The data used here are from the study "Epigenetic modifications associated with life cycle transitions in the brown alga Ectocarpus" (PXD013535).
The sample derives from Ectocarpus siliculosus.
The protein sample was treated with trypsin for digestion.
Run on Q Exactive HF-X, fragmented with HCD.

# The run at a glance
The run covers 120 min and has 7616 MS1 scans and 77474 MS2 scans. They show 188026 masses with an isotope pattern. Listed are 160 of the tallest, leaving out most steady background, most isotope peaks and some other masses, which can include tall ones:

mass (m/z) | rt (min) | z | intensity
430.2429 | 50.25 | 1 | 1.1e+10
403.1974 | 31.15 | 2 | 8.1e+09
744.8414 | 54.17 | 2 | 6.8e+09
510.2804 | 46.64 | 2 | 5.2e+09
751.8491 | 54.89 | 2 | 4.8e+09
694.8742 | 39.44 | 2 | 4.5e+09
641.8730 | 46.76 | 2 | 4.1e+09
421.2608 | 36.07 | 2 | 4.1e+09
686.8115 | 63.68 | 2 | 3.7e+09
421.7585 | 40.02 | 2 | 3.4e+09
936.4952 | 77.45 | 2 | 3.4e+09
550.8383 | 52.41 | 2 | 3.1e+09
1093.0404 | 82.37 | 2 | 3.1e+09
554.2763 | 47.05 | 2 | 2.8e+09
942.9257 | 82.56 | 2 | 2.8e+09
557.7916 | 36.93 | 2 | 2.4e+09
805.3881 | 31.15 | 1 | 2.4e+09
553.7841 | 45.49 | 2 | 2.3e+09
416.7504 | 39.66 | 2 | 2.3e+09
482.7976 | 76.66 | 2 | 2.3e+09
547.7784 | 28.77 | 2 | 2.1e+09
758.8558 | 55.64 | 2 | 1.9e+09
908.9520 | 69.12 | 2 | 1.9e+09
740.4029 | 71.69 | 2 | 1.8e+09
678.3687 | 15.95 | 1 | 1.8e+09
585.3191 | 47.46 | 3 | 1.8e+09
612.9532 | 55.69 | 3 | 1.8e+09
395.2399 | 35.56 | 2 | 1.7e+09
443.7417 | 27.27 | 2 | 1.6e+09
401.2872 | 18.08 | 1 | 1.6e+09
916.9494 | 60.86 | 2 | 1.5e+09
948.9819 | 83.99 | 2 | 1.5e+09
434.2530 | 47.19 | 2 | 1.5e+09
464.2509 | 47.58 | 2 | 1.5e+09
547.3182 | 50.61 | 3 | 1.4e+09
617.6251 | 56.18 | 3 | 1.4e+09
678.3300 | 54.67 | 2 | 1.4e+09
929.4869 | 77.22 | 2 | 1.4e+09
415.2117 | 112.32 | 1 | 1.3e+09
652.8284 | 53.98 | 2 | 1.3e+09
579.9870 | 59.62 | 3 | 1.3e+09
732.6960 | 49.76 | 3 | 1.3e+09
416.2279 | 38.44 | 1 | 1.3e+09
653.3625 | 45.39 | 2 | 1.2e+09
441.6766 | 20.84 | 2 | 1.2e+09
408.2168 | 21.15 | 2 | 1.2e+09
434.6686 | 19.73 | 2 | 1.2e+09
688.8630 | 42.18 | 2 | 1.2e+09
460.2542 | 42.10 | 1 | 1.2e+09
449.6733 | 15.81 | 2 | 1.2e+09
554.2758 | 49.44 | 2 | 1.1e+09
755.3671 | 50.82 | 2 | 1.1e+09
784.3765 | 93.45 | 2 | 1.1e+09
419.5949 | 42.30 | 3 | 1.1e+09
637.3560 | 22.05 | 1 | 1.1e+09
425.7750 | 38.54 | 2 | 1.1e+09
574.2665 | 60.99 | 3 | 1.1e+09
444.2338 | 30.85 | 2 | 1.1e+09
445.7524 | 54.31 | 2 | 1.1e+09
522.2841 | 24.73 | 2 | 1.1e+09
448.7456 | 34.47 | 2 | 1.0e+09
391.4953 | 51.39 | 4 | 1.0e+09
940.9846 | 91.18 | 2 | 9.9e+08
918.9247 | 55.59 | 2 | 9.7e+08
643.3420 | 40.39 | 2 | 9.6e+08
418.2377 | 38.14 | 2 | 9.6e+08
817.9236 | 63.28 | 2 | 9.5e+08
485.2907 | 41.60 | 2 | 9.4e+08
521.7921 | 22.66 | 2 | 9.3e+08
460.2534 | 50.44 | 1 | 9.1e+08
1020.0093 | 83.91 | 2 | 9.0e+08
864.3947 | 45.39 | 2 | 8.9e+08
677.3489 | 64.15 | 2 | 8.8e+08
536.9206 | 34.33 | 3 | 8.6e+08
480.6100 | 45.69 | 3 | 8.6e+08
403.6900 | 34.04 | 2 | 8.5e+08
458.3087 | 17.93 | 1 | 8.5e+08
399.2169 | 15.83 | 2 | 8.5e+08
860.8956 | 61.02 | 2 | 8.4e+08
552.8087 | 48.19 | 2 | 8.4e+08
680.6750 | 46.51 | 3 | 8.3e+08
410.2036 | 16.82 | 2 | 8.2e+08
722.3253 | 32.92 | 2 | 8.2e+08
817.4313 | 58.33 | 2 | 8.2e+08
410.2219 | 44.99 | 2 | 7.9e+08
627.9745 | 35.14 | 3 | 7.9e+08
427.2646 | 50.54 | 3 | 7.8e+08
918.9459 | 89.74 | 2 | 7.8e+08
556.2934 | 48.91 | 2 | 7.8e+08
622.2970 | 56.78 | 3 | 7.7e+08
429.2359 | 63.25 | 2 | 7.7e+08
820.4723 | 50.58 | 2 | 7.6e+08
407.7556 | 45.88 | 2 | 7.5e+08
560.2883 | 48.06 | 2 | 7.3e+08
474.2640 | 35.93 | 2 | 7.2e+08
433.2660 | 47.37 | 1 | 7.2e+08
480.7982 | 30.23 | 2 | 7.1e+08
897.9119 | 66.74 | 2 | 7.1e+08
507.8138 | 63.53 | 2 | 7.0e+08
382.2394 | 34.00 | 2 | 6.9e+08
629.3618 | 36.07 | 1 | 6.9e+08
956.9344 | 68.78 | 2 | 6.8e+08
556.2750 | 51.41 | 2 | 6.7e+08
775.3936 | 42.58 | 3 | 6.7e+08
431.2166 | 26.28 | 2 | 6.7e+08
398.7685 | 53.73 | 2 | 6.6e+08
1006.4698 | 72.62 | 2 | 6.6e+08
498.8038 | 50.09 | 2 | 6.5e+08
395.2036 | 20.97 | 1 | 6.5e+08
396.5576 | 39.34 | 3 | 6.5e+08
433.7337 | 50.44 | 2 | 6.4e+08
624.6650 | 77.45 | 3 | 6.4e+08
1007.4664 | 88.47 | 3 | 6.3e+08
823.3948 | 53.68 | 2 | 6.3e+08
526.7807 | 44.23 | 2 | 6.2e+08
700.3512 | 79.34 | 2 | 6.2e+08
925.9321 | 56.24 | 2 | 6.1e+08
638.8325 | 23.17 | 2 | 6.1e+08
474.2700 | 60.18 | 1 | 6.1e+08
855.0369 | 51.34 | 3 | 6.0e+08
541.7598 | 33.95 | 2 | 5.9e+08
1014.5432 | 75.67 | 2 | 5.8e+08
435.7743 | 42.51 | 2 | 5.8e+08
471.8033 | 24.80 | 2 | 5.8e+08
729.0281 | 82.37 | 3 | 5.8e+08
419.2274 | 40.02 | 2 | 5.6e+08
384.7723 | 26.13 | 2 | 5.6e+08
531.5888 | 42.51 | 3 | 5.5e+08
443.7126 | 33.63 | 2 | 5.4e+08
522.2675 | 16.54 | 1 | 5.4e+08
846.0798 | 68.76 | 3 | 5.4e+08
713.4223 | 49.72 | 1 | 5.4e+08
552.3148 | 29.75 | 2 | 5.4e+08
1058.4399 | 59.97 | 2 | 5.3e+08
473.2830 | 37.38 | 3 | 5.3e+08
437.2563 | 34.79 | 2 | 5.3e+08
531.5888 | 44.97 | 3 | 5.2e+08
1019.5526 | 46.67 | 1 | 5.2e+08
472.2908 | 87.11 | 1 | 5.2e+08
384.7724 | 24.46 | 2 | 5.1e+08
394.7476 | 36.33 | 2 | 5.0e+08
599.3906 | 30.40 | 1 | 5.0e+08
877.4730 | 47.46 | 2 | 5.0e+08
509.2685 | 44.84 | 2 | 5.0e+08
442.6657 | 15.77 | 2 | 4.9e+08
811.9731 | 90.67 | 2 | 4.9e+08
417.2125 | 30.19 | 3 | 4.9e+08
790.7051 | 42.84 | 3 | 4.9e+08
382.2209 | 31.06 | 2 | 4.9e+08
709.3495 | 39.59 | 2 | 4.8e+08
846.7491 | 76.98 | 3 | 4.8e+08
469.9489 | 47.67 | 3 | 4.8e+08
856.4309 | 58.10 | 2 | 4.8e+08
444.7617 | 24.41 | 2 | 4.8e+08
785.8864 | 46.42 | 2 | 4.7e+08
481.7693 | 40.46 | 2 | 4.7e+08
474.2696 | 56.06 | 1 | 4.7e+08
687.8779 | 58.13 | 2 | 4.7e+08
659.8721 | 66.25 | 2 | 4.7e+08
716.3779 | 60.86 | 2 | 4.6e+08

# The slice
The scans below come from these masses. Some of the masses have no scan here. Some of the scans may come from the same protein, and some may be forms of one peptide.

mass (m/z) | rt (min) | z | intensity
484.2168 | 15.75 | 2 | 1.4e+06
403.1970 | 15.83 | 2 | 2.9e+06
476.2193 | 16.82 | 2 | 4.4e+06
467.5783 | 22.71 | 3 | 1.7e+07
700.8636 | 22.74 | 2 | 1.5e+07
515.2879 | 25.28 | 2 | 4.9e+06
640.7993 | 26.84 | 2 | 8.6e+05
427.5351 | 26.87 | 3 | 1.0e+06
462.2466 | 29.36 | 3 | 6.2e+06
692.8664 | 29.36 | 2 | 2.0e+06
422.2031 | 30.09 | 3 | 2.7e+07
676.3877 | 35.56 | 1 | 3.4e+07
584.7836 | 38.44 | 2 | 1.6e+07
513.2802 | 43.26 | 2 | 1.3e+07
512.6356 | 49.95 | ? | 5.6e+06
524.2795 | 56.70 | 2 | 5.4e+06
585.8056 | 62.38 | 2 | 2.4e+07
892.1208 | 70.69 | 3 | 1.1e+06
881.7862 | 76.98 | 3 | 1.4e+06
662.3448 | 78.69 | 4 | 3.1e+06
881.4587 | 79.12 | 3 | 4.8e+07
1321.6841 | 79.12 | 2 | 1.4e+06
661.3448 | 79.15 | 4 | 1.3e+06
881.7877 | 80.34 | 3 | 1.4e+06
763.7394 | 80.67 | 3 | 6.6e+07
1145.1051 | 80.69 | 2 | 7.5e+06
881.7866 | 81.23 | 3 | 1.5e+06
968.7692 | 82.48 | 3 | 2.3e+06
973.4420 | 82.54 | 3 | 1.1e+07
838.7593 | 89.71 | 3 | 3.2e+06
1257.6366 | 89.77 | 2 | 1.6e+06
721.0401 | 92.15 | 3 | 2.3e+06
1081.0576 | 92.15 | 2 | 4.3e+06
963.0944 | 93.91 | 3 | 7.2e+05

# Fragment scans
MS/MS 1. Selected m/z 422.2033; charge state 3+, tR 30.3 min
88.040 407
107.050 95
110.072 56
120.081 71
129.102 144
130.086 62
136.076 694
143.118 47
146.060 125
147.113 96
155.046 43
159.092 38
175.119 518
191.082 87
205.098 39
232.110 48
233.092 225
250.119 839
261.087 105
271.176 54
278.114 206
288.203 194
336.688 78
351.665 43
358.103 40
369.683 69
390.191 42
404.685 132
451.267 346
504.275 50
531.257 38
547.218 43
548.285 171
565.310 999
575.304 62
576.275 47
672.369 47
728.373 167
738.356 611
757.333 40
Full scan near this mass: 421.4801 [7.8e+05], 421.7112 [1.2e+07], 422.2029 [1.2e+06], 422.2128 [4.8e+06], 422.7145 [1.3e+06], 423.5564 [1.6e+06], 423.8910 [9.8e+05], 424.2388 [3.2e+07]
Peak assignments: Imm-D 88.040 | Imm-H 110.072 | y1-H2O 129.102 | y1-NH3 130.086 | Imm-Y 136.076 | y1 147.113 | Imm-W 159.092 | y7 757.333
Match: LAWHSSGTYDK
Match confidence: 0.60
Competing matches: none

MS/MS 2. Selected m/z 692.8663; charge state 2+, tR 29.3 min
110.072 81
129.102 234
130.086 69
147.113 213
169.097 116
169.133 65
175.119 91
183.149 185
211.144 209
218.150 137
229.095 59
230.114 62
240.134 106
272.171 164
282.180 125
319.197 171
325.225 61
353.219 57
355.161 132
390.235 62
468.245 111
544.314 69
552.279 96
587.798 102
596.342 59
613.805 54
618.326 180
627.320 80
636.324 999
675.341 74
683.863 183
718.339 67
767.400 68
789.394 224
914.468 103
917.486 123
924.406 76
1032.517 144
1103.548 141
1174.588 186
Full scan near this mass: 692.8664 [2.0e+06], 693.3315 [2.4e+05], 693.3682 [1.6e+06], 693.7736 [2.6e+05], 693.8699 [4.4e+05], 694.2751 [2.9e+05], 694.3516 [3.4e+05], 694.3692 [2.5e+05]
Peak assignments: y1-H2O 129.102 | y1-NH3 130.086 | y1 147.113 | int. PA 169.097 | a2 183.149 | b2 211.144 | y2 218.150 | int. PAA 240.134 | b3 282.180 | y3 319.197 | a4 325.225 | b4 353.219 | int. PAAD 355.161 | y4 390.235 | b5 468.245 | y11++ 552.279 | y12++ 587.798 | b6 596.342 | y6 618.326 | y13-H2O++ 627.320 | y13++ 636.324 | precursor-H2O++ 683.863 | b8 767.400 | y8 789.394 | y9 917.486 | y10 1032.517 | y11 1103.548 | y12 1174.588
Match: LPAADKGNPMATAK
Match confidence: 0.99
Competing matches: none

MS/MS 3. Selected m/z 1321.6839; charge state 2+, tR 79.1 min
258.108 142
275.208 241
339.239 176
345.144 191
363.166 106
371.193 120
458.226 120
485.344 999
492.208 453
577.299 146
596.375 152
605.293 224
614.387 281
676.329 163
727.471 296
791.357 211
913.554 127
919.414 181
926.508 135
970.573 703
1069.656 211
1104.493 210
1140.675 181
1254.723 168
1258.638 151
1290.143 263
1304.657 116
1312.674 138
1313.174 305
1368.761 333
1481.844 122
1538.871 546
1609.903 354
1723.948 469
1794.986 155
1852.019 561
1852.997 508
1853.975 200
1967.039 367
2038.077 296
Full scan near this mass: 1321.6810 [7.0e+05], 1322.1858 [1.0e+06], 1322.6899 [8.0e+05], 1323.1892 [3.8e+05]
Peak assignments: int. QE 258.108 | y2 275.208 | int. PIK 339.239 | b3 363.166 | int. QEL 371.193 | int. SQEL 458.226 | y4 485.344 | b4 492.208 | a5 577.299 | y5-H2O 596.375 | b5 605.293 | y5 614.387 | b6 676.329 | y6 727.471 | b7 791.357 | y7 913.554 | b9 919.414 | y18++ 926.508 | y8 970.573 | b11 1104.493 | y10 1140.675 | y11 1254.723 | precursor-H2O++ 1312.674 | precursor-NH3++ 1313.174 | y12 1368.761 | y13 1481.844 | y14 1538.871 | y15 1609.903 | y16 1723.948 | y17 1794.986 | y18 1852.019 | y19 1967.039 | y20 2038.077
Match: FSQELADGANAGLNNAVGWLEPIKK
Match confidence: 0.99
Competing matches: none

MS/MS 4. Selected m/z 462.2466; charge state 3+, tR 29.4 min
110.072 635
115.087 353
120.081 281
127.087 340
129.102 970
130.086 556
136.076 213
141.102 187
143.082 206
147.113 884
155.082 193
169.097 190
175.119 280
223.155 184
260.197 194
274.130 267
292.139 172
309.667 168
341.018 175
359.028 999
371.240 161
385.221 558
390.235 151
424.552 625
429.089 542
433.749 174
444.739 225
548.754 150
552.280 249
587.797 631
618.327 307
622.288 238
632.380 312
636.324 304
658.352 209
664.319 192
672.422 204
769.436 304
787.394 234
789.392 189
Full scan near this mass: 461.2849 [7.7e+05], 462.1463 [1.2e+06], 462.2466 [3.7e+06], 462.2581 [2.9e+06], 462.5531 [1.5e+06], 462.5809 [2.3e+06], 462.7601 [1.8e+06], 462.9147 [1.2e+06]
Same neutral mass as scan 2, in a different charge state and at about the same time. Shared peaks include that scan's y1, y4, y6, y8, y11++, y12++ and y13++.
Peak assignments: y1-H2O 129.102 | y1-NH3 130.086 | y1 147.113 | y6++ 309.667 | y4 390.235 | y13+++ 424.552 | y11++ 552.280 | y12++ 587.797 | y6 618.327 | y13++ 636.324 | y8 789.392
Match: LPAADKGNPMATAK
Match confidence: 0.99
Competing matches: none
Looks chimeric with: GPHSVWLK/2 at m/z 462.26, with b2 155.082 | y2 260.197 | b3 292.139 | y5 632.380 | b6 664.319 | y6 769.436

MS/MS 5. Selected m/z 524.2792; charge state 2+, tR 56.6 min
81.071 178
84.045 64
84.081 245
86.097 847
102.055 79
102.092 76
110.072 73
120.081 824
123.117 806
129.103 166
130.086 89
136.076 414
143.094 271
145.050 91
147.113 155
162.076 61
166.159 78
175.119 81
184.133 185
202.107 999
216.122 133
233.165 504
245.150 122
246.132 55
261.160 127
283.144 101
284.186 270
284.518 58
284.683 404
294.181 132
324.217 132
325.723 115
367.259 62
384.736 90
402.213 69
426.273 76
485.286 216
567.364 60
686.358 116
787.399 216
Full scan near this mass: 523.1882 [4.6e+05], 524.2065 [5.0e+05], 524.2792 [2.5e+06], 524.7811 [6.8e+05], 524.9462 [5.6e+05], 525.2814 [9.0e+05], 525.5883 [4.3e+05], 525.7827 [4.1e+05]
Peak assignments: Imm-K-NH3 84.081 | Imm-L/I 86.097 | Imm-F 120.081 | y1-H2O 129.103 | y1-NH3 130.086 | Imm-Y 136.076 | y1 147.113 | a2 233.165 | b2 261.160 | y2 294.181 | y7 787.399
Match: LFTGATYFK
Match confidence: 0.75
Competing matches: none

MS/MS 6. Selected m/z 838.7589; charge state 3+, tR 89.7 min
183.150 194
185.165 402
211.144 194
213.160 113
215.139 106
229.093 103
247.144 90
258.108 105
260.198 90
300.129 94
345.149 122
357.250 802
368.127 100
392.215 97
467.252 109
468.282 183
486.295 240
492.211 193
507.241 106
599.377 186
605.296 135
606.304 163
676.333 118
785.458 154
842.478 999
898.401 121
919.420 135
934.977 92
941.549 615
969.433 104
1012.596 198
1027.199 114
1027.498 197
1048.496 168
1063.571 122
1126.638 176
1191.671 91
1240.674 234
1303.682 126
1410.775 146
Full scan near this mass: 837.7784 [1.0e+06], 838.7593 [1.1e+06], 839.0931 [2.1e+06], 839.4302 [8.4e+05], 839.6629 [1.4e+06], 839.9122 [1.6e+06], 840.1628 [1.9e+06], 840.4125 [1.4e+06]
Against scan 3, the neutral mass is about 128.10 Da lighter. The peaks in common include scan 3's b4, b5, b6 and b9. Shifted by that mass: that scan's y4 to 357.250 (y3 here), y5 to 486.295 (y4 here), y6 to 599.377 (y5 here), y7 to 785.458 (y6 here), y8 to 842.478 (y7 here).
Peak assignments: int. PI-CO 183.150 | int. PI 211.144 | int. NN 229.093 | int. QE 258.108 | y2 260.198 | int. NNA 300.129 | y3 357.250 | y4-H2O 468.282 | y4 486.295 | b4 492.211 | y5 599.377 | b5 605.296 | b6 676.333 | y6 785.458 | y7 842.478 | b9 919.420 | y8 941.549 | y9 1012.596 | y10 1126.638 | y11 1240.674 | y13 1410.775
Match: FSQELADGANAGLNNAVGWLEPIK
Match confidence: 0.99
Competing matches: none

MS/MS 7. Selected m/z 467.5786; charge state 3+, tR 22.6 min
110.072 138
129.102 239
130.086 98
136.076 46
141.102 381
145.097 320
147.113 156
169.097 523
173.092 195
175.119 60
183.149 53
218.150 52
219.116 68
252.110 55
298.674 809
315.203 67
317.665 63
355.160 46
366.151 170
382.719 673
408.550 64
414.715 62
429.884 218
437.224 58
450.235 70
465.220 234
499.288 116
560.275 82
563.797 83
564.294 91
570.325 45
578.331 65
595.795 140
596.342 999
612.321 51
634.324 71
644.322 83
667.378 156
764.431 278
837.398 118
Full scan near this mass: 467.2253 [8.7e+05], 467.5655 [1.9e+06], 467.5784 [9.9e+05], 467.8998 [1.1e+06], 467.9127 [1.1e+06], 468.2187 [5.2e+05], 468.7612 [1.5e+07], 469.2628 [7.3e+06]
Compared with scan 2, the neutral mass is about 16.00 Da heavier. Shared peaks include that scan's b6, y1 and y2. Moved by the same mass, divided by the ion's charge: scan 2's y6 to 634.324, y11++ to 560.275, y12++ to 595.795, y13++ to 644.322.
Peak assignments: y1-H2O 129.102 | y1-NH3 130.086 | y1 147.113 | a2 183.149 | y2 218.150 | b6++ 298.674 | y6++ 317.665 | int. PAAD 355.160 | y13+++ 429.884 | b5-H2O 450.235 | y11++ 560.275 | y12-CH4SO++ 563.797 | y12-CH4SO++ M+1 564.294 | y6-CH4SO 570.325 | b6-H2O 578.331 | y12++ 595.795 | b6 596.342 | y13-CH4SO++ 612.321 | y6 634.324 | y13++ 644.322
Match: LPAADKGNPM(+15.99)ATAK
Match confidence: 0.99
Competing matches: none

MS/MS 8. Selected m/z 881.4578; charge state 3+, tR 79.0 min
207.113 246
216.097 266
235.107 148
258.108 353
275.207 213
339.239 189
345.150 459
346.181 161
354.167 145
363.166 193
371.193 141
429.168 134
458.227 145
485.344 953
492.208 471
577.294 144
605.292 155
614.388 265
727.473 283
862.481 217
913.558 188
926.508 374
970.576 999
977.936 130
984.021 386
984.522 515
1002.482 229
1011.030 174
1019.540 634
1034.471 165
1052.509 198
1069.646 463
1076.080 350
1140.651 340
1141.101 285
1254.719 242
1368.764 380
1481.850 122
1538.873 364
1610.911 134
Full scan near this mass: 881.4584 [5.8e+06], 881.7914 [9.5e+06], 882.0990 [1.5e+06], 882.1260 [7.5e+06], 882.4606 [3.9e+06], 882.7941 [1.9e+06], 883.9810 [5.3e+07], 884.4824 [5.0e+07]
The same neutral mass as scan 3, in a different charge state and at about the same time. The peaks in common include scan 3's y6, y7, y8, y11, y12, y13, y14 and y18++.
Peak assignments: a2 207.113 | int. SQ 216.097 | b2 235.107 | int. QE 258.108 | y2 275.207 | int. PIK 339.239 | b3 363.166 | int. QEL 371.193 | int. SQEL 458.227 | y4 485.344 | b4 492.208 | a5 577.294 | b5 605.292 | y5 614.388 | y6 727.473 | y16++ 862.481 | y7 913.558 | y18++ 926.508 | y8 970.576 | y19++ 984.021 | y19++ M+1 984.522 | y20-NH3++ 1011.030 | y20++ 1019.540 | y9 1069.646 | y21++ 1076.080 | y11 1254.719 | y12 1368.764 | y13 1481.850 | y14 1538.873
Match: FSQELADGANAGLNNAVGWLEPIKK
Match confidence: 0.99
Competing matches: none

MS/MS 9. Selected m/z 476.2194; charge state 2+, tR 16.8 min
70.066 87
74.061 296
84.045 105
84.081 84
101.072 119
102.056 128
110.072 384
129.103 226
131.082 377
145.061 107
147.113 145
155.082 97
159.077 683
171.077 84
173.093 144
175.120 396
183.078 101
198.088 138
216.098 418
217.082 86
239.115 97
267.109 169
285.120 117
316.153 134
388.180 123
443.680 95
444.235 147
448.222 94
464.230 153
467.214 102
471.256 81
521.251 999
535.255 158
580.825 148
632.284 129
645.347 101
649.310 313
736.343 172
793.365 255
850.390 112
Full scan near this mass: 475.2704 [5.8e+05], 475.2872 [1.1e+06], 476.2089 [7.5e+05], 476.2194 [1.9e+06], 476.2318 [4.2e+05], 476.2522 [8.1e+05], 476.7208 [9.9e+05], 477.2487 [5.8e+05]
Peak assignments: a1 74.061 | Imm-Q-NH3 84.045 | Imm-Q 101.072 | a2 131.082 | int. GS 145.061 | b2 159.077 | y1 175.120 | b3-H2O 198.088 | b3 216.098 | b4-H2O 285.120 | y6-H2O++ 316.153 | y8-H2O++ 388.180 | y4 464.230 | precursor-H2O++ 467.214 | y5 521.251 | y6-NH3 632.284 | y6 649.310 | y7 736.343 | y8 793.365 | y9 850.390
Match: TGGSQGGTMR
Match confidence: 0.99
Competing matches: none

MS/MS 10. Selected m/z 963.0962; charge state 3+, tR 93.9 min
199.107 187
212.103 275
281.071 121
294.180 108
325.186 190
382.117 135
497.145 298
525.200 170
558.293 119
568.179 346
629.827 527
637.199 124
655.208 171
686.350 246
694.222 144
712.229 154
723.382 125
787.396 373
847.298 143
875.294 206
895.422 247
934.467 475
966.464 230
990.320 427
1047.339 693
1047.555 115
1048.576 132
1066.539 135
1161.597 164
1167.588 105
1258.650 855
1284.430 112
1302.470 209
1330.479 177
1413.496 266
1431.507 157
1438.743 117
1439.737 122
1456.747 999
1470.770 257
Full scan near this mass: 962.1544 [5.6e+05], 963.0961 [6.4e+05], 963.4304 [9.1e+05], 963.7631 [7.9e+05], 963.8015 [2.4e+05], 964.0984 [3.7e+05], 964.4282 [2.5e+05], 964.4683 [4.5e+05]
Peak assignments: int. TP 199.107 | int. PN 212.103 | b2 281.071 | y2 294.180 | int. PNL 325.186 | b3 382.117 | b4 497.145 | y4 558.293 | b5 568.179 | y11++ 629.827 | b6-H2O 637.199 | b6 655.208 | y6 686.350 | b7-H2O 694.222 | b7 712.229 | y7 787.396 | a8 847.298 | b8 875.294 | y8 934.467 | b9 990.320 | b10 1047.339 | y9 1047.555 | y10 1161.597 | y11 1258.650 | b12 1330.479 | b13-H2O 1413.496 | b13 1431.507 | y13-H2O 1438.743 | y13-NH3 1439.737 | y13 1456.747
Match: C(+39.99)HTDASGYDGPWTPTPNLFTGATYFK
Match confidence: 0.75
Competing matches: none

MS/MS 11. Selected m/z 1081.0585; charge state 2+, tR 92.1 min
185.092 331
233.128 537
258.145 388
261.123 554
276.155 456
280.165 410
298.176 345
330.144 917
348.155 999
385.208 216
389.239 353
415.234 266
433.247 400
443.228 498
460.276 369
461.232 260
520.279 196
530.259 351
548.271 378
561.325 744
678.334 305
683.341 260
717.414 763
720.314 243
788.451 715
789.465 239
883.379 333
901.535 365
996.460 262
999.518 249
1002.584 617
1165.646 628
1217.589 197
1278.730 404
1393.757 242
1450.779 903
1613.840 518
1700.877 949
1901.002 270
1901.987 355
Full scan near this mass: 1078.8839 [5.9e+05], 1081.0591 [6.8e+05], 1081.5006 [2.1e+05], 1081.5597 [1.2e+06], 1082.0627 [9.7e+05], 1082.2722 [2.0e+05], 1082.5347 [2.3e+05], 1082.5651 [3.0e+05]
Peak assignments: int. PS 185.092 | a2 233.128 | y2-H2O 258.145 | b2 261.123 | y2 276.155 | int. PSI-H2O 280.165 | int. PSI 298.176 | b3-H2O 330.144 | b3 348.155 | int. PSIS 385.208 | y3 389.239 | b4-H2O 443.228 | y4 460.276 | a5 520.279 | b5-H2O 530.259 | b5 548.271 | y5 561.325 | y7 717.414 | y8 788.451 | b8 883.379 | y9 901.535 | b9 996.460 | y19++ 999.518 | y10 1002.584 | y11 1165.646 | y12 1278.730 | y13 1393.757 | y14 1450.779 | y15 1613.840 | y16 1700.877 | y18 1901.002
Match: YPSISYGDLYTLAGVTAIEK
Match confidence: 0.99
Competing matches: none

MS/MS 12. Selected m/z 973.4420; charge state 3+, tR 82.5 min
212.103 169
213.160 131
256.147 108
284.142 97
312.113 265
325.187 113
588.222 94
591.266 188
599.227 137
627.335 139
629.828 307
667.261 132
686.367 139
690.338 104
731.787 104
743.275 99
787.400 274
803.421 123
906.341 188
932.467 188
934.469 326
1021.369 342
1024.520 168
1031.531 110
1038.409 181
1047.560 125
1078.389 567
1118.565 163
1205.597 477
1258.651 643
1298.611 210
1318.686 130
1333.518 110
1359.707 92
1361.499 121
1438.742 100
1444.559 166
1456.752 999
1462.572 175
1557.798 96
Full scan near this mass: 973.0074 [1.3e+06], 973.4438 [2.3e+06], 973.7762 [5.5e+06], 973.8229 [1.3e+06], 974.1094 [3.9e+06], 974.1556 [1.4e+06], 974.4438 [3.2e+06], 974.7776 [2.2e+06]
Peak assignments: int. PN 212.103 | int. PW-CO 256.147 | int. PW 284.142 | b2 312.113 | int. PNL 325.187 | b11++ 588.222 | b5 599.227 | y11++ 629.828 | b13++ 731.787 | b7 743.275 | y7 787.400 | b8 906.341 | y8 934.469 | b9 1021.369 | y9 1047.560 | b10 1078.389 | y11 1258.651 | y12 1359.707 | y13-H2O 1438.742 | b13-H2O 1444.559 | y13 1456.752 | b13 1462.572 | y14 1557.798
Match: C(+71.04)HTDASGYDGPWTPTPNLFTGATYFK
Match confidence: 0.75
Competing matches: none

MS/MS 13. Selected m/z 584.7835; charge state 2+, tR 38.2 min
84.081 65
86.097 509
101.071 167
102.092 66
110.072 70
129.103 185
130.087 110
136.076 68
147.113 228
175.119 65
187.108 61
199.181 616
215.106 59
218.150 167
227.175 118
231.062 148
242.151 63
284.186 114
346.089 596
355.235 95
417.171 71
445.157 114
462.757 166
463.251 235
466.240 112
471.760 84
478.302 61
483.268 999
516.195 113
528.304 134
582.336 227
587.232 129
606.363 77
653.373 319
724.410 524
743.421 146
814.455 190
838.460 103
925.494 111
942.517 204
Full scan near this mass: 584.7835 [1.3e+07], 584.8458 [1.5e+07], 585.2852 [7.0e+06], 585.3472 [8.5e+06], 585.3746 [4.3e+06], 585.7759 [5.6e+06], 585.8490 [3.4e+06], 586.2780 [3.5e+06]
Peak assignments: y1 175.119 | b2 231.062 | int. VAA 242.151 | b3 346.089 | b4 445.157 | y5-NH3 466.240 | y5 483.268 | b5 516.195 | y6 582.336 | b6 587.232 | y7 653.373 | y8 724.410
Match: DDDVAAVPPGGR
Match confidence: 0.99
Competing matches: none
Looks chimeric with: LIQAHQFLAK/2 at m/z 584.85, with y1 147.113 | y2 218.150 | b2 227.175 | b3 355.235 | y4 478.302 | y5 606.363 | y6 743.421 | y7 814.455 | b7 838.460 | y8 942.517

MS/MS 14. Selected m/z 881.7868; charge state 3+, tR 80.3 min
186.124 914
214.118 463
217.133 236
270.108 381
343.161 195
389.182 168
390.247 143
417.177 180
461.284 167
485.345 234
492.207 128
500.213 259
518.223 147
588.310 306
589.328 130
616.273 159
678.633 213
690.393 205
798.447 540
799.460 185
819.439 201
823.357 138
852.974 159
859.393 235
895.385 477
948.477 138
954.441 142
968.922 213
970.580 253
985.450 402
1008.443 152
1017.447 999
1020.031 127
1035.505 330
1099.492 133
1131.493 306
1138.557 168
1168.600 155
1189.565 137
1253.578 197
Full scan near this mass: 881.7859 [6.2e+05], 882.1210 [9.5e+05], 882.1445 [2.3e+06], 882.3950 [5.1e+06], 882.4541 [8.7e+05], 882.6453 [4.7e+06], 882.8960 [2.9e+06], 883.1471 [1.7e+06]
Peak assignments: y4 485.345 | b4 492.207 | y8 970.580 | y20++ 1020.031
Match: FSQELADGANAGLNN(+0.98)AVGWLEPIKK
Match confidence: 0.20
Competing matches: FSQELADGANAGLN(+0.98)NAVGWLEPIKK (confidence 0.20); FSQELADGAN(+0.98)AGLNNAVGWLEPIKK (confidence 0.15)
The fragments leave the site open.

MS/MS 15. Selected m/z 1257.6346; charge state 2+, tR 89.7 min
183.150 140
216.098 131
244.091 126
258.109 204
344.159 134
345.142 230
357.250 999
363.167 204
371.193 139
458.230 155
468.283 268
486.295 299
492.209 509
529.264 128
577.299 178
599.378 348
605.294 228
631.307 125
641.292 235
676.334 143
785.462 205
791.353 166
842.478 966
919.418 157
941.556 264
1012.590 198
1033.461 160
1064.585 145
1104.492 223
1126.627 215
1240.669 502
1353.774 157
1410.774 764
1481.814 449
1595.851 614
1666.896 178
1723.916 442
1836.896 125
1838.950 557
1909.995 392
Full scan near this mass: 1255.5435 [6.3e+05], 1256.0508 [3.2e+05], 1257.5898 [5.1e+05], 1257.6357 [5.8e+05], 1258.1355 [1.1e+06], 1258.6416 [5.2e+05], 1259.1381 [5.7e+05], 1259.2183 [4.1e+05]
The same neutral mass as scan 6, in a different charge state and at about the same time. Recurring here: that scan's y5, y6, y7, y8, y9, y10, y11 and y13.
Peak assignments: int. SQ 216.098 | int. QE 258.109 | int. SQE 345.142 | y3 357.250 | b3 363.167 | int. QEL 371.193 | y4-H2O 468.283 | y4 486.295 | b4 492.209 | a5 577.299 | y5 599.378 | b5 605.294 | b6 676.334 | y6 785.462 | b7 791.353 | y7 842.478 | b9 919.418 | y8 941.556 | y9 1012.590 | b10 1033.461 | b11 1104.492 | y10 1126.627 | y11 1240.669 | y12 1353.774 | y13 1410.774 | y14 1481.814 | y15 1595.851 | y16 1666.896 | y17 1723.916 | y18 1838.950 | y19 1909.995
Match: FSQELADGANAGLNNAVGWLEPIK
Match confidence: 0.99
Competing matches: none

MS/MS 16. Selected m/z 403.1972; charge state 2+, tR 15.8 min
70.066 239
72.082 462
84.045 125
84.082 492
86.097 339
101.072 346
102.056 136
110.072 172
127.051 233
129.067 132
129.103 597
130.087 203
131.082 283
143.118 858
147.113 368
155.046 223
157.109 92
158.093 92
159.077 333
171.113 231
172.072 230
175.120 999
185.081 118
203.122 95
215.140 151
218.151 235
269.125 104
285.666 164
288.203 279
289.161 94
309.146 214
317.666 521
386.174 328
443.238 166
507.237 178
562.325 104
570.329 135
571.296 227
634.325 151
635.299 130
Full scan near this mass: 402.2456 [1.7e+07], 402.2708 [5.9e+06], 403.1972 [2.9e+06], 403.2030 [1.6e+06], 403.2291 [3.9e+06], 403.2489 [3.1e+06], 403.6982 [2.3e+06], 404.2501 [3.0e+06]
Against scan 7, this peptide measures about 595.33 Da lighter. Recurring here: that scan's y1, y2, y6 and y6++.
Peak assignments: Imm-P 70.066 | Imm-K-NH3 84.082 | y1-H2O 129.103 | y1-NH3 130.087 | y1 147.113 | b2-NH3 155.046 | b2 172.072 | y2 218.151 | b3 269.125 | y6-CH4SO++ 285.666 | y6++ 317.666 | y6-CH4SO 570.329 | y6 634.325
Match: GNPM(+15.99)ATAK
Match confidence: 0.99
Competing matches: none

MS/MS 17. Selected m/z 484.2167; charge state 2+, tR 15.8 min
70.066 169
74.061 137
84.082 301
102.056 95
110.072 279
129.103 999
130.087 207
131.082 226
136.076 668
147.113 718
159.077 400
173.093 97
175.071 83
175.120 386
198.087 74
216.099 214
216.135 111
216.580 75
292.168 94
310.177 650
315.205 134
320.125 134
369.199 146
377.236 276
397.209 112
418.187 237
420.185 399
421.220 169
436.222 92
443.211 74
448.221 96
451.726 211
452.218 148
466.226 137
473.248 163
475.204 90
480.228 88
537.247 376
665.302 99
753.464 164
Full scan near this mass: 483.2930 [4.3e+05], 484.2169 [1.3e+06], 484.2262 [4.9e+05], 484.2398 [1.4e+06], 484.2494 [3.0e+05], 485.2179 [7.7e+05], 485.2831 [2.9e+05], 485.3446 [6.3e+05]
Relative to scan 9, the neutral mass is about 15.99 Da heavier. Shared peaks include that scan's b2, b3 and y1. Shifted by that mass: that scan's y4 to 480.228, y5 to 537.247, y6 to 665.302.
Peak assignments: a1 74.061 | a2 131.082 | b2 159.077 | y1 175.120 | b3-H2O 198.087 | b3 216.099 | precursor-CH4SO++ 452.218 | y5-CH4SO 473.248 | y4 480.228 | y5 537.247 | y6 665.302
Match: TGGSQGGTM(+15.99)R
Match confidence: 0.99
Competing matches: none

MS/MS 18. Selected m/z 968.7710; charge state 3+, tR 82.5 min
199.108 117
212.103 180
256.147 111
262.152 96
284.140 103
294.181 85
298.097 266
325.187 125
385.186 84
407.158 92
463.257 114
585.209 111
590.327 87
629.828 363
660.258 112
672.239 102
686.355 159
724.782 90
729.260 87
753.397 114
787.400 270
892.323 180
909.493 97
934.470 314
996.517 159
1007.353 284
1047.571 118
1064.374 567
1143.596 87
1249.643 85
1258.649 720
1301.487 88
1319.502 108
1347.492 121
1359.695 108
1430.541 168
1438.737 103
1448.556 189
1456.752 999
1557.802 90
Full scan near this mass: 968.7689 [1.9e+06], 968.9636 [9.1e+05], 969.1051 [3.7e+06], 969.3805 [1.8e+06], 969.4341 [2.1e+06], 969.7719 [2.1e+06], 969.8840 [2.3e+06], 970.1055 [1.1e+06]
Peak assignments: int. TP 199.108 | int. PN 212.103 | int. PW-CO 256.147 | int. PW 284.140 | y2 294.181 | b2 298.097 | int. PNL 325.187 | int. PWT 385.186 | b5 585.209 | y11++ 629.828 | b6 672.239 | y6 686.355 | b13++ 724.782 | b7 729.260 | y7 787.400 | b8 892.323 | y8 934.470 | b9 1007.353 | b10 1064.374 | y11 1258.649 | y12 1359.695 | b13-H2O 1430.541 | y13-H2O 1438.737 | b13 1448.556 | y13 1456.752 | y14 1557.802
Match: C(+57.02)HTDASGYDGPWTPTPNLFTGATYFK
Match confidence: 0.99
Competing matches: none

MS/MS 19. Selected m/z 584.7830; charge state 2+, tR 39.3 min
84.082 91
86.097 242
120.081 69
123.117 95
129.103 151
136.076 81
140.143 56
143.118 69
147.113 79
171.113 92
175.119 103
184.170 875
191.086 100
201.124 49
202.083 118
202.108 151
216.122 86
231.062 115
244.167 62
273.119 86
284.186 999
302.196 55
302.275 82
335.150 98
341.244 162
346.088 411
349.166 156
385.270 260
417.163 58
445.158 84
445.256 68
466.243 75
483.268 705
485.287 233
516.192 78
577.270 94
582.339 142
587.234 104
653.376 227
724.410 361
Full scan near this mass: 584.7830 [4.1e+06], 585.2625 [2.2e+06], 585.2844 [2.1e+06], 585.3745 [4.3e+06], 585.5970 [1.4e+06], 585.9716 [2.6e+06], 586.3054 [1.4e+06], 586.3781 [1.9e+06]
Same precursor as scan 13. Recurring here: scan 13's b4, b5, b6, y1, y5, y6, y7 and y8.
Peak assignments: y1 175.119 | b2 231.062 | b3 346.088 | a4 417.163 | b4 445.158 | y5-NH3 466.243 | y5 483.268 | b5 516.192 | y6 582.339 | b6 587.234 | y7 653.376 | y8 724.410
Match: DDDVAAVPPGGR
Match confidence: 0.99
Competing matches: none

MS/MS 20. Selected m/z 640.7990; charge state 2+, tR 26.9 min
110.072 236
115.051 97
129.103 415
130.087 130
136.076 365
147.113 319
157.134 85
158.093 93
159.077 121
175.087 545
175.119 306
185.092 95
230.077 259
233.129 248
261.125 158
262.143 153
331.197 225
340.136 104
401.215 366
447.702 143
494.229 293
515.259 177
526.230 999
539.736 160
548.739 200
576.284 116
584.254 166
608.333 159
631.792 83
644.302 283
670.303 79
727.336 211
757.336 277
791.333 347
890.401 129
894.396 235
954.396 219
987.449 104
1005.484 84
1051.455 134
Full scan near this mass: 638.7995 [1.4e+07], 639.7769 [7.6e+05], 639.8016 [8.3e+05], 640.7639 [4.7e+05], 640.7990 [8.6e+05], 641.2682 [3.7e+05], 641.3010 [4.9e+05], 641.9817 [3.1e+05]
Peak assignments: Imm-H 110.072 | y1-H2O 129.103 | y1-NH3 130.087 | Imm-Y 136.076 | y1 147.113 | a2 157.134 | y2 262.143 | y8++ 447.702 | y9-H2O++ 539.736 | y9++ 548.739 | y10++ 584.254 | precursor-H2O++ 631.792 | y6 670.303 | y7 757.336 | y8 894.396
Match: LAW(+15.99)HSSGTYDK
Match confidence: 0.90
Competing matches: none

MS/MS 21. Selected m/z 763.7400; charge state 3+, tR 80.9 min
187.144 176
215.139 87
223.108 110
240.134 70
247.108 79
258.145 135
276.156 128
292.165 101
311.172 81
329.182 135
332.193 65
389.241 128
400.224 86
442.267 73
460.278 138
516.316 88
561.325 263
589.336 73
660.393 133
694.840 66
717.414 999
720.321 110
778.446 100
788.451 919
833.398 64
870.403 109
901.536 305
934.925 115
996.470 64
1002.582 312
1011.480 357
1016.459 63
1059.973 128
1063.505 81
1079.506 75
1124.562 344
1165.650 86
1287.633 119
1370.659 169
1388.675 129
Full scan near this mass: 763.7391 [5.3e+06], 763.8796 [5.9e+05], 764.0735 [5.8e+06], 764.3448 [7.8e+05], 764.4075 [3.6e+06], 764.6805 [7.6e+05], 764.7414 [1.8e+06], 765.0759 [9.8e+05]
Against scan 11, this peptide measures about 128.10 Da heavier. The peaks in common include scan 11's y3, y4, y5, y7, y8, y9, y10 and y11. Moved by the same mass: that scan's b8 to 1011.480 (b9 here), b9 to 1124.562 (b10 here).
Peak assignments: int. TL-CO 187.144 | int. TL 215.139 | y2-H2O 258.145 | y2 276.156 | b2 292.165 | int. AGVT 329.182 | y3 389.241 | y4-H2O 442.267 | y4 460.278 | y5 561.325 | b5 589.336 | y6 660.393 | b12++ 694.840 | y7 717.414 | y8 788.451 | y9 901.536 | y10 1002.582 | b9 1011.480 | b10 1124.562 | y11 1165.650 | b11 1287.633 | b12-H2O 1370.659 | b12 1388.675
Match: KYPSISYGDLYTLAGVTAIEK
Match confidence: 0.99
Competing matches: none

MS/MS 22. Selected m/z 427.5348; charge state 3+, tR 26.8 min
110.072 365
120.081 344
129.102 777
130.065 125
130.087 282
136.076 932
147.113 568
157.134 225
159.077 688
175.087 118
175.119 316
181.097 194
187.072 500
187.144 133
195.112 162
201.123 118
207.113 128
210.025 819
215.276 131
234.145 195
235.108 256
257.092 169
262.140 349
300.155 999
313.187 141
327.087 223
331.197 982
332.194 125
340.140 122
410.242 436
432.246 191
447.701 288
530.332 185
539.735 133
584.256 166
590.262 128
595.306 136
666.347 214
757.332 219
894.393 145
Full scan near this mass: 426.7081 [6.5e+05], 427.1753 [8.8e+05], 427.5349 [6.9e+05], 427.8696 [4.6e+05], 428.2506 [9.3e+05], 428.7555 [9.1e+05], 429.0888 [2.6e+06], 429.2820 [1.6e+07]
The same neutral mass as scan 20, in a different charge state and at about the same time. Recurring here: scan 20's y1, y2, y7, y8, y8++ and y10++.
Peak assignments: Imm-H 110.072 | y1-H2O 129.102 | y1-NH3 130.087 | Imm-Y 136.076 | y1 147.113 | a2 157.134 | y2 262.140 | y8++ 447.701 | y9-H2O++ 539.735 | y10++ 584.256 | y7 757.332 | y8 894.393
Match: LAW(+15.99)HSSGTYDK
Match confidence: 0.55
Competing matches: none

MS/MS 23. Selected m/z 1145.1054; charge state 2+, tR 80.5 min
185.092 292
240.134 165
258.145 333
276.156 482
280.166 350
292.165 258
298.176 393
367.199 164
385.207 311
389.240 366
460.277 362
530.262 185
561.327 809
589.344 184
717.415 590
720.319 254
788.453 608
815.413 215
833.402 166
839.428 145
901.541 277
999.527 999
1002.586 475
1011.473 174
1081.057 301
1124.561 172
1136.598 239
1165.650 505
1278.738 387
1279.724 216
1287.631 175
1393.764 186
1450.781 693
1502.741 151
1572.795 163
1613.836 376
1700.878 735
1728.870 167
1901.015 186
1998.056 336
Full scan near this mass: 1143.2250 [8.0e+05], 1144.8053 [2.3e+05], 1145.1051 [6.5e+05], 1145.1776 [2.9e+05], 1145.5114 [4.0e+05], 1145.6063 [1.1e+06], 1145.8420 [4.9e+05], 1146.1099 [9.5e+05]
The same neutral mass as scan 21, in a different charge state and at about the same time. Shared peaks include scan 21's y3, y4, y5, y7, y8, y9, y10 and y11.
Peak assignments: int. PS 185.092 | y2-H2O 258.145 | y2 276.156 | int. PSI-H2O 280.166 | b2 292.165 | int. PSI 298.176 | int. PSIS 385.207 | y3 389.240 | y4 460.277 | y5 561.327 | b5 589.344 | y7 717.415 | y8 788.453 | b15++ 815.413 | b7 839.428 | y9 901.541 | y19++ 999.527 | y10 1002.586 | b9 1011.473 | y20++ 1081.057 | b10 1124.561 | precursor-NH3++ 1136.598 | y11 1165.650 | y12 1278.738 | b11 1287.631 | y13 1393.764 | y14 1450.781 | b14 1572.795 | y15 1613.836 | y16 1700.878 | b16 1728.870 | y18 1901.015 | y19 1998.056
Match: KYPSISYGDLYTLAGVTAIEK
Match confidence: 0.99
Competing matches: none

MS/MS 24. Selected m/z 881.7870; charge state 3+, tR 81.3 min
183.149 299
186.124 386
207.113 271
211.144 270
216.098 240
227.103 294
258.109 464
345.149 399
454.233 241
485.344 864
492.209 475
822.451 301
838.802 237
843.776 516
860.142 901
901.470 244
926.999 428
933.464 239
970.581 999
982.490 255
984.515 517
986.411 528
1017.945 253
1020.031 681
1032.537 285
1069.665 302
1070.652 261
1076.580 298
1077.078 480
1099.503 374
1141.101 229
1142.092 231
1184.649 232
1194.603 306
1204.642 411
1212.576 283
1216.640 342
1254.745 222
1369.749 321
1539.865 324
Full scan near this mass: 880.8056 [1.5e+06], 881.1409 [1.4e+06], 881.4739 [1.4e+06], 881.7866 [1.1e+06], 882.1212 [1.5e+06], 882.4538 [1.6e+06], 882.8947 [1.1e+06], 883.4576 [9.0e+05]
Peak assignments: a2 207.113 | y4 485.344 | b4 492.209 | y18++ 926.999 | y8 970.581 | y19++ 984.515 | y20++ 1020.031 | y21++ 1076.580 | y21++ M+1 1077.078 | y22++ 1141.101 | y12 1369.749 | y14 1539.865
Match: FSQELADGANAGLNN(+0.98)AVGWLEPIKK
Match confidence: 0.45
Competing matches: FSQELADGANAGLN(+0.98)NAVGWLEPIKK (confidence 0.40)
The fragments leave the site open.

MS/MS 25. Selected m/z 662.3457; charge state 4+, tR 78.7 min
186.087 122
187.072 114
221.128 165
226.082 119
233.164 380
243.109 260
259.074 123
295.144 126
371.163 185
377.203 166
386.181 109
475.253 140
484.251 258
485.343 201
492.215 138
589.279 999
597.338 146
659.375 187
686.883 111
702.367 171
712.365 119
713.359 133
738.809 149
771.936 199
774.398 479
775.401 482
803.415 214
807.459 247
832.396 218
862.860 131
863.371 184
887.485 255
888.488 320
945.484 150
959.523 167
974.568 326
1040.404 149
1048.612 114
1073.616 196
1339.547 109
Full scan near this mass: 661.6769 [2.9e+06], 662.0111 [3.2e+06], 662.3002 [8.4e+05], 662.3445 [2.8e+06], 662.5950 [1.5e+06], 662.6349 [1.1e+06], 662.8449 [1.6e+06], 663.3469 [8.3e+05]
Peak assignments: y4 485.343 | b4 492.215 | y12++ 686.883 | y14++ 771.936 | y15++ 807.459 | y8 974.568 | y9 1073.616
Match: FSQELADGANAGLNNAVGW(+3.99)LEPIKK
Match confidence: 0.35
Competing matches: none

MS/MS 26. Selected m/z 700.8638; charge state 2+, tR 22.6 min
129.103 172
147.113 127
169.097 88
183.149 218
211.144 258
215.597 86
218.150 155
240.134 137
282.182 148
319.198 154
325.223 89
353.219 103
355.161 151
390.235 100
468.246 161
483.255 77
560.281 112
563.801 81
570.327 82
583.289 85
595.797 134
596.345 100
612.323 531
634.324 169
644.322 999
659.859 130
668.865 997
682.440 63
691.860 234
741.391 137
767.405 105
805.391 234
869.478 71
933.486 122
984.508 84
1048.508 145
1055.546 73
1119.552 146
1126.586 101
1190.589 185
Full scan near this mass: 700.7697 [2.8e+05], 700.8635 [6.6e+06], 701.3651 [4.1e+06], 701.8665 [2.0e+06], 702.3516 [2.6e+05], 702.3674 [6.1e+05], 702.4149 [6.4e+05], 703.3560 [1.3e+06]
The same neutral mass as scan 7, at another charge and at about the same time. Shared peaks include that scan's b6, y1, y2, y6, y11++, y12++ and y13++.
Peak assignments: y1-H2O 129.103 | y1 147.113 | int. PA 169.097 | a2 183.149 | b2 211.144 | y2 218.150 | int. PAA 240.134 | b3 282.182 | y3 319.198 | a4 325.223 | b4 353.219 | int. PAAD 355.161 | y4 390.235 | b5 468.246 | int. PAADK 483.255 | y11++ 560.281 | y12-CH4SO++ 563.801 | y6-CH4SO 570.327 | b12-H2O++ 583.289 | y12++ 595.797 | b6 596.345 | y13-CH4SO++ 612.323 | y6 634.324 | y13++ 644.322 | precursor-CH4SO++ 668.865 | precursor-H2O++ 691.860 | y8-CH4SO 741.391 | b8 767.405 | y8 805.391 | y9 933.486 | y10-CH4SO 984.508 | y10 1048.508 | y11-CH4SO 1055.546 | y11 1119.552 | y12-CH4SO 1126.586 | y12 1190.589
Match: LPAADKGNPM(+15.99)ATAK
Match confidence: 0.99
Competing matches: none

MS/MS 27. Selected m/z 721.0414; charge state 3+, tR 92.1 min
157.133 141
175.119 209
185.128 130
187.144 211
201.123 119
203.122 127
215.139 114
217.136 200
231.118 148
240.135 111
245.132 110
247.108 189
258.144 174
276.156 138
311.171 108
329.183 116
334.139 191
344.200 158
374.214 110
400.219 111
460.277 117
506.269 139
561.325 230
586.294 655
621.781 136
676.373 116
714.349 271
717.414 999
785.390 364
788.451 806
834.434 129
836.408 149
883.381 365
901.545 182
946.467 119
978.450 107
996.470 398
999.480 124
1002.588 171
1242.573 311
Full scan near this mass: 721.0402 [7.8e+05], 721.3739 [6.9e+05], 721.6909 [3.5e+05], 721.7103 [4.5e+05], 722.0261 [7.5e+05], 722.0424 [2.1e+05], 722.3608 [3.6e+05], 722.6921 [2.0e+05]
Same neutral mass as scan 11, in a different charge state and at about the same time. The peaks in common include that scan's b9, y2, y4, y5, y7, y8, y9 and y10.
Peak assignments: int. LA-CO 157.133 | int. LA 185.128 | int. TL-CO 187.144 | int. SI 201.123 | int. TL 215.139 | y2-H2O 258.144 | y2 276.156 | int. AGVT 329.183 | y4 460.277 | y5 561.325 | y7 717.414 | y8 788.451 | b8 883.381 | y9 901.545 | b9-H2O 978.450 | b9 996.470 | y10 1002.588 | b11-H2O 1242.573
Match: YPSISYGDLYTLAGVTAIEK
Match confidence: 0.90
Competing matches: none
Looks chimeric with: MLVGMVDTVFADVAQPDQAR/3 at m/z 721.69, with y1 175.119 | b2 245.132 | b3 344.200 | y3 374.214 | y5 586.294 | y6 714.349 | y7 785.390 | y9 999.480

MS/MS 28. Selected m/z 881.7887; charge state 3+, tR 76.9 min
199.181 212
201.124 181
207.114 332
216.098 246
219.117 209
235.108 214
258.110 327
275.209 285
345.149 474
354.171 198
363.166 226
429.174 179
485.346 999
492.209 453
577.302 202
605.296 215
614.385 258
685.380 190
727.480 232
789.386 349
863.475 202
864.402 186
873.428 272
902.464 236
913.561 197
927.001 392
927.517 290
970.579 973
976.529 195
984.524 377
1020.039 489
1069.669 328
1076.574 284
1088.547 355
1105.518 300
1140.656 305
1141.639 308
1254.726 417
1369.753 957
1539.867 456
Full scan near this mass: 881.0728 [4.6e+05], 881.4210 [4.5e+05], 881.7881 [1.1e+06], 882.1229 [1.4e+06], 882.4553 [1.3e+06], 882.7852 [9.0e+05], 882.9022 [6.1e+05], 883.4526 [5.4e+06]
Relative to scan 3, the neutral mass is about 0.99 Da heavier. Shared peaks include scan 3's b5, y2, y4, y5, y6, y7, y8 and y11. Moved by the same mass, divided by the ion's charge: scan 3's y12 to 1369.753, y14 to 1539.867, y18++ to 927.001.
Peak assignments: a2 207.114 | int. SQ 216.098 | b2 235.108 | int. QE 258.110 | y2 275.209 | b3 363.166 | y4 485.346 | b4 492.209 | a5 577.302 | b5 605.296 | y5 614.385 | y12++ 685.380 | y6 727.480 | y7 913.561 | y18++ 927.001 | y8 970.579 | y19++ 984.524 | y20++ 1020.039 | y21++ 1076.574 | y11 1254.726 | y12 1369.753 | y14 1539.867
Match: FSQELADGANAGLN(+0.98)NAVGWLEPIKK
Match confidence: 0.95
Competing matches: none

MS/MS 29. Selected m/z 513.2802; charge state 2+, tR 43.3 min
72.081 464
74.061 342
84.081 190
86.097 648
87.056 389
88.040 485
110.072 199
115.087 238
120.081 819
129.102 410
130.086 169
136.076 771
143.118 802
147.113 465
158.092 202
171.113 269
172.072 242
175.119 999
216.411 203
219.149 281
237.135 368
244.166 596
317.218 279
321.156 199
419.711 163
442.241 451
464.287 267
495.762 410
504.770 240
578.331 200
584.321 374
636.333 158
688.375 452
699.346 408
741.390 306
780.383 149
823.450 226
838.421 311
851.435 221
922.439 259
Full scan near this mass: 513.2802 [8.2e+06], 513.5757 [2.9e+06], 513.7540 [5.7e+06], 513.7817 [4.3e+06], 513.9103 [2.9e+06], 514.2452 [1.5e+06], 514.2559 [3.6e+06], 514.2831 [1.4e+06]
Peak assignments: Imm-V 72.081 | Imm-L/I 86.097 | Imm-D 88.040 | Imm-F 120.081 | Imm-Y 136.076 | a2 143.118 | y1-NH3 158.092 | b2 171.113 | y1 175.119 | y2-NH3 321.156 | y6-NH3++ 419.711 | b4 442.241 | precursor-NH3++ 504.770 | y4 584.321 | b6 688.375 | y5 699.346 | a7 823.450 | y6-NH3 838.421 | b7 851.435
Match: GLRDVFYR
Match confidence: 0.99
Competing matches: none
Looks chimeric with: NGNYNFGLK/2 at m/z 513.75, with y1 147.113 | b2 172.072 | y3 317.218 | y4 464.287 | y5 578.331 | y6 741.390

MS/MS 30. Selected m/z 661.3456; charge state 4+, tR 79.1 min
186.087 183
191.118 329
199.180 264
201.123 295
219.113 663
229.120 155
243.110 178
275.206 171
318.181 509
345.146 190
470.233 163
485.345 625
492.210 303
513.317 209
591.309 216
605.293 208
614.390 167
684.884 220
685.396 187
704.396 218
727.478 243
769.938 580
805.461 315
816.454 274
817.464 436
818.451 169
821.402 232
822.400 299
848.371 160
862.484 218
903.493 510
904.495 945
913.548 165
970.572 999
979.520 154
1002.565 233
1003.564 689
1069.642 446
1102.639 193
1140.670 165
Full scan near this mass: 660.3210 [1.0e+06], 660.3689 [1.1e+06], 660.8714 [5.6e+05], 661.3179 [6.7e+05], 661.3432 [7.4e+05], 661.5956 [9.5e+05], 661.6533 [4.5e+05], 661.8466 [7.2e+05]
The same neutral mass as scan 3, at another charge and at about the same time. The peaks in common include that scan's b5, y2, y4, y5, y6, y7, y8 and y10.
Peak assignments: int. GAN 243.110 | y2 275.206 | y4 485.345 | b4 492.210 | b5 605.293 | y5 614.390 | y12++ 684.884 | y6 727.478 | y14++ 769.938 | y15++ 805.461 | b8 848.371 | y16++ 862.484 | y7 913.548 | y8 970.572 | y9 1069.642 | y10 1140.670
Match: FSQELADGANAGLNNAVGWLEPIKK
Match confidence: 0.99
Competing matches: none
Looks chimeric with: AFVVSGVLDSLGR/2 at m/z 660.37, with b2 219.113 | b3 318.181 | y8 816.454 | y9 903.493 | y10 1002.565

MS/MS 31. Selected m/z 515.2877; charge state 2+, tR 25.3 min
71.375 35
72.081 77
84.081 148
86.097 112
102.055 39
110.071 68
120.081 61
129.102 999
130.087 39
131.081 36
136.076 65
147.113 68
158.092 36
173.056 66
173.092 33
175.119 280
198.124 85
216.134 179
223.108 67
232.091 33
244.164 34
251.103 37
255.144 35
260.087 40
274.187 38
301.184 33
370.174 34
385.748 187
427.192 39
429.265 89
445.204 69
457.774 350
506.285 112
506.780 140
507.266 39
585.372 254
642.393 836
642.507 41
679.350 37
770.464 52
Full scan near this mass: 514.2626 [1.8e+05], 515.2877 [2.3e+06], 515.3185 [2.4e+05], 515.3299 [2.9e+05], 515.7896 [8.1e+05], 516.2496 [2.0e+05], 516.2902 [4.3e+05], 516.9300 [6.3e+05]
Peak assignments: Imm-V 72.081 | Imm-K-NH3 84.081 | Imm-L/I 86.097 | y1-NH3 158.092 | b2 173.056 | y1 175.119 | int. SK-H2O 198.124 | int. SK 216.134 | b5++ 223.108 | a3 232.091 | b3 260.087 | y2 274.187 | b4-H2O 370.174 | y7++ 385.748 | b5-H2O 427.192 | y8++ 429.265 | b5 445.204 | y9++ 457.774 | precursor-H2O++ 506.285 | precursor-NH3++ 506.780 | y5 585.372 | y6 642.393
Match: DGSKGPTLVR
Match confidence: 0.99
Competing matches: none

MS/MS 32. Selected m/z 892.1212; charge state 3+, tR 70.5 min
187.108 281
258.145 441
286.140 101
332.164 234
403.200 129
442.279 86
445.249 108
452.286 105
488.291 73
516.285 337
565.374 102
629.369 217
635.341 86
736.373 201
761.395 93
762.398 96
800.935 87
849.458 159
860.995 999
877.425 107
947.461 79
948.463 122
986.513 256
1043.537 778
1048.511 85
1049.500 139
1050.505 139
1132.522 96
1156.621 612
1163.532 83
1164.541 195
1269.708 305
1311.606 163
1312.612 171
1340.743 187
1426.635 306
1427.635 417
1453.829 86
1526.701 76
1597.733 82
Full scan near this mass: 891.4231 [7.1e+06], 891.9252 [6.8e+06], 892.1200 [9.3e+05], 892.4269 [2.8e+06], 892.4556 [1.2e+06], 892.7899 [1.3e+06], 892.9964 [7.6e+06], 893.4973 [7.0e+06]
Peak assignments: -
Match: none found

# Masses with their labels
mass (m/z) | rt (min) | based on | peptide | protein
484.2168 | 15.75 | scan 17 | TGGSQGGTM(+15.99)R | Cytochrome c peroxidase, mitochondrial (D8LTK5)
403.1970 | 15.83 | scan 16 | GNPM(+15.99)ATAK | Cytochrome c peroxidase, mitochondrial (D8LTK5)
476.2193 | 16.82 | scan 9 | TGGSQGGTMR | Cytochrome c peroxidase, mitochondrial (D8LTK5)
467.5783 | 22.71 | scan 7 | LPAADKGNPM(+15.99)ATAK | Cytochrome c peroxidase, mitochondrial (D8LTK5)
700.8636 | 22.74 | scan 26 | LPAADKGNPM(+15.99)ATAK | Cytochrome c peroxidase, mitochondrial (D8LTK5)
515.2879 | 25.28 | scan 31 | DGSKGPTLVR | Cytochrome c peroxidase, mitochondrial (D8LTK5)
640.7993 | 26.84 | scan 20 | LAW(+15.99)HSSGTYDK | Cytochrome c peroxidase, mitochondrial (D8LTK5)
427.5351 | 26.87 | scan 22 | LAW(+15.99)HSSGTYDK (uncertain) | Cytochrome c peroxidase, mitochondrial (D8LTK5), if the peptide is right
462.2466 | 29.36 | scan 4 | LPAADKGNPMATAK | Cytochrome c peroxidase, mitochondrial (D8LTK5)
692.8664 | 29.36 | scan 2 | LPAADKGNPMATAK | Cytochrome c peroxidase, mitochondrial (D8LTK5)
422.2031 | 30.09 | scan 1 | LAWHSSGTYDK (uncertain) | Cytochrome c peroxidase, mitochondrial (D8LTK5), if the peptide is right
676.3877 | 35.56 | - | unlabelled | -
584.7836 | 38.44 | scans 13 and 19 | DDDVAAVPPGGR | Cytochrome c peroxidase, mitochondrial (D8LTK5)
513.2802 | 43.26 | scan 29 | GLRDVFYR | Cytochrome c peroxidase, mitochondrial (D8LTK5)
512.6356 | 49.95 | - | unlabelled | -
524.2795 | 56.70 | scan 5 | LFTGATYFK (uncertain) | Cytochrome c peroxidase, mitochondrial (D8LTK5), if the peptide is right
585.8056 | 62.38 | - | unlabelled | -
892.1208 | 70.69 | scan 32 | unlabelled | -
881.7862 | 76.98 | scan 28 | FSQELADGANAGLN(+0.98)NAVGWLEPIKK | Cytochrome c peroxidase, mitochondrial (D8LTK5)
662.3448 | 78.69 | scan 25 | FSQELADGANAGLNNAVGW(+3.99)LEPIKK (only a guess) | Cytochrome c peroxidase, mitochondrial (D8LTK5), if the peptide is right
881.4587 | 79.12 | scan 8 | FSQELADGANAGLNNAVGWLEPIKK | Cytochrome c peroxidase, mitochondrial (D8LTK5)
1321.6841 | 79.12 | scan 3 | FSQELADGANAGLNNAVGWLEPIKK | Cytochrome c peroxidase, mitochondrial (D8LTK5)
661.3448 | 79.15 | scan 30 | FSQELADGANAGLNNAVGWLEPIKK | Cytochrome c peroxidase, mitochondrial (D8LTK5)
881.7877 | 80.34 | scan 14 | FSQELADGANAGLNN(+0.98)AVGWLEPIKK (only a guess) | Cytochrome c peroxidase, mitochondrial (D8LTK5), if the peptide is right
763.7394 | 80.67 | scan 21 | KYPSISYGDLYTLAGVTAIEK | Cytochrome c peroxidase, mitochondrial (D8LTK5)
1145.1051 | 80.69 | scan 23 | KYPSISYGDLYTLAGVTAIEK | Cytochrome c peroxidase, mitochondrial (D8LTK5)
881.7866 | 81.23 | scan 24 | FSQELADGANAGLNN(+0.98)AVGWLEPIKK (site uncertain) | Cytochrome c peroxidase, mitochondrial (D8LTK5)
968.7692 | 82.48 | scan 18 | C(+57.02)HTDASGYDGPWTPTPNLFTGATYFK | Cytochrome c peroxidase, mitochondrial (D8LTK5)
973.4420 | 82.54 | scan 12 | C(+71.04)HTDASGYDGPWTPTPNLFTGATYFK (uncertain) | Cytochrome c peroxidase, mitochondrial (D8LTK5), if the peptide is right
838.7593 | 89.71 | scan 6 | FSQELADGANAGLNNAVGWLEPIK | Cytochrome c peroxidase, mitochondrial (D8LTK5)
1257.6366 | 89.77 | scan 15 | FSQELADGANAGLNNAVGWLEPIK | Cytochrome c peroxidase, mitochondrial (D8LTK5)
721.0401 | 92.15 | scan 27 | YPSISYGDLYTLAGVTAIEK | Cytochrome c peroxidase, mitochondrial (D8LTK5)
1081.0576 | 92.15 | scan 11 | YPSISYGDLYTLAGVTAIEK | Cytochrome c peroxidase, mitochondrial (D8LTK5)
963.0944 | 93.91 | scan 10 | C(+39.99)HTDASGYDGPWTPTPNLFTGATYFK (uncertain) | Cytochrome c peroxidase, mitochondrial (D8LTK5), if the peptide is right

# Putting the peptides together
- Scans 2, 3, 4, 6, 7, 8, 9, 11, 13, 15, 16, 17, 18, 19, 20, 21, 23, 24, 26, 27, 28, 29, 30 and 31: 12 peptides of Cytochrome c peroxidase, mitochondrial (Esi_0009_0009, D8LTK5). These scans cover residues 108-128, 132-187, 201-234 and 254-279 of its 357 residues. Scans 1, 5, 10, 12, 14, 22 and 25 may belong here too.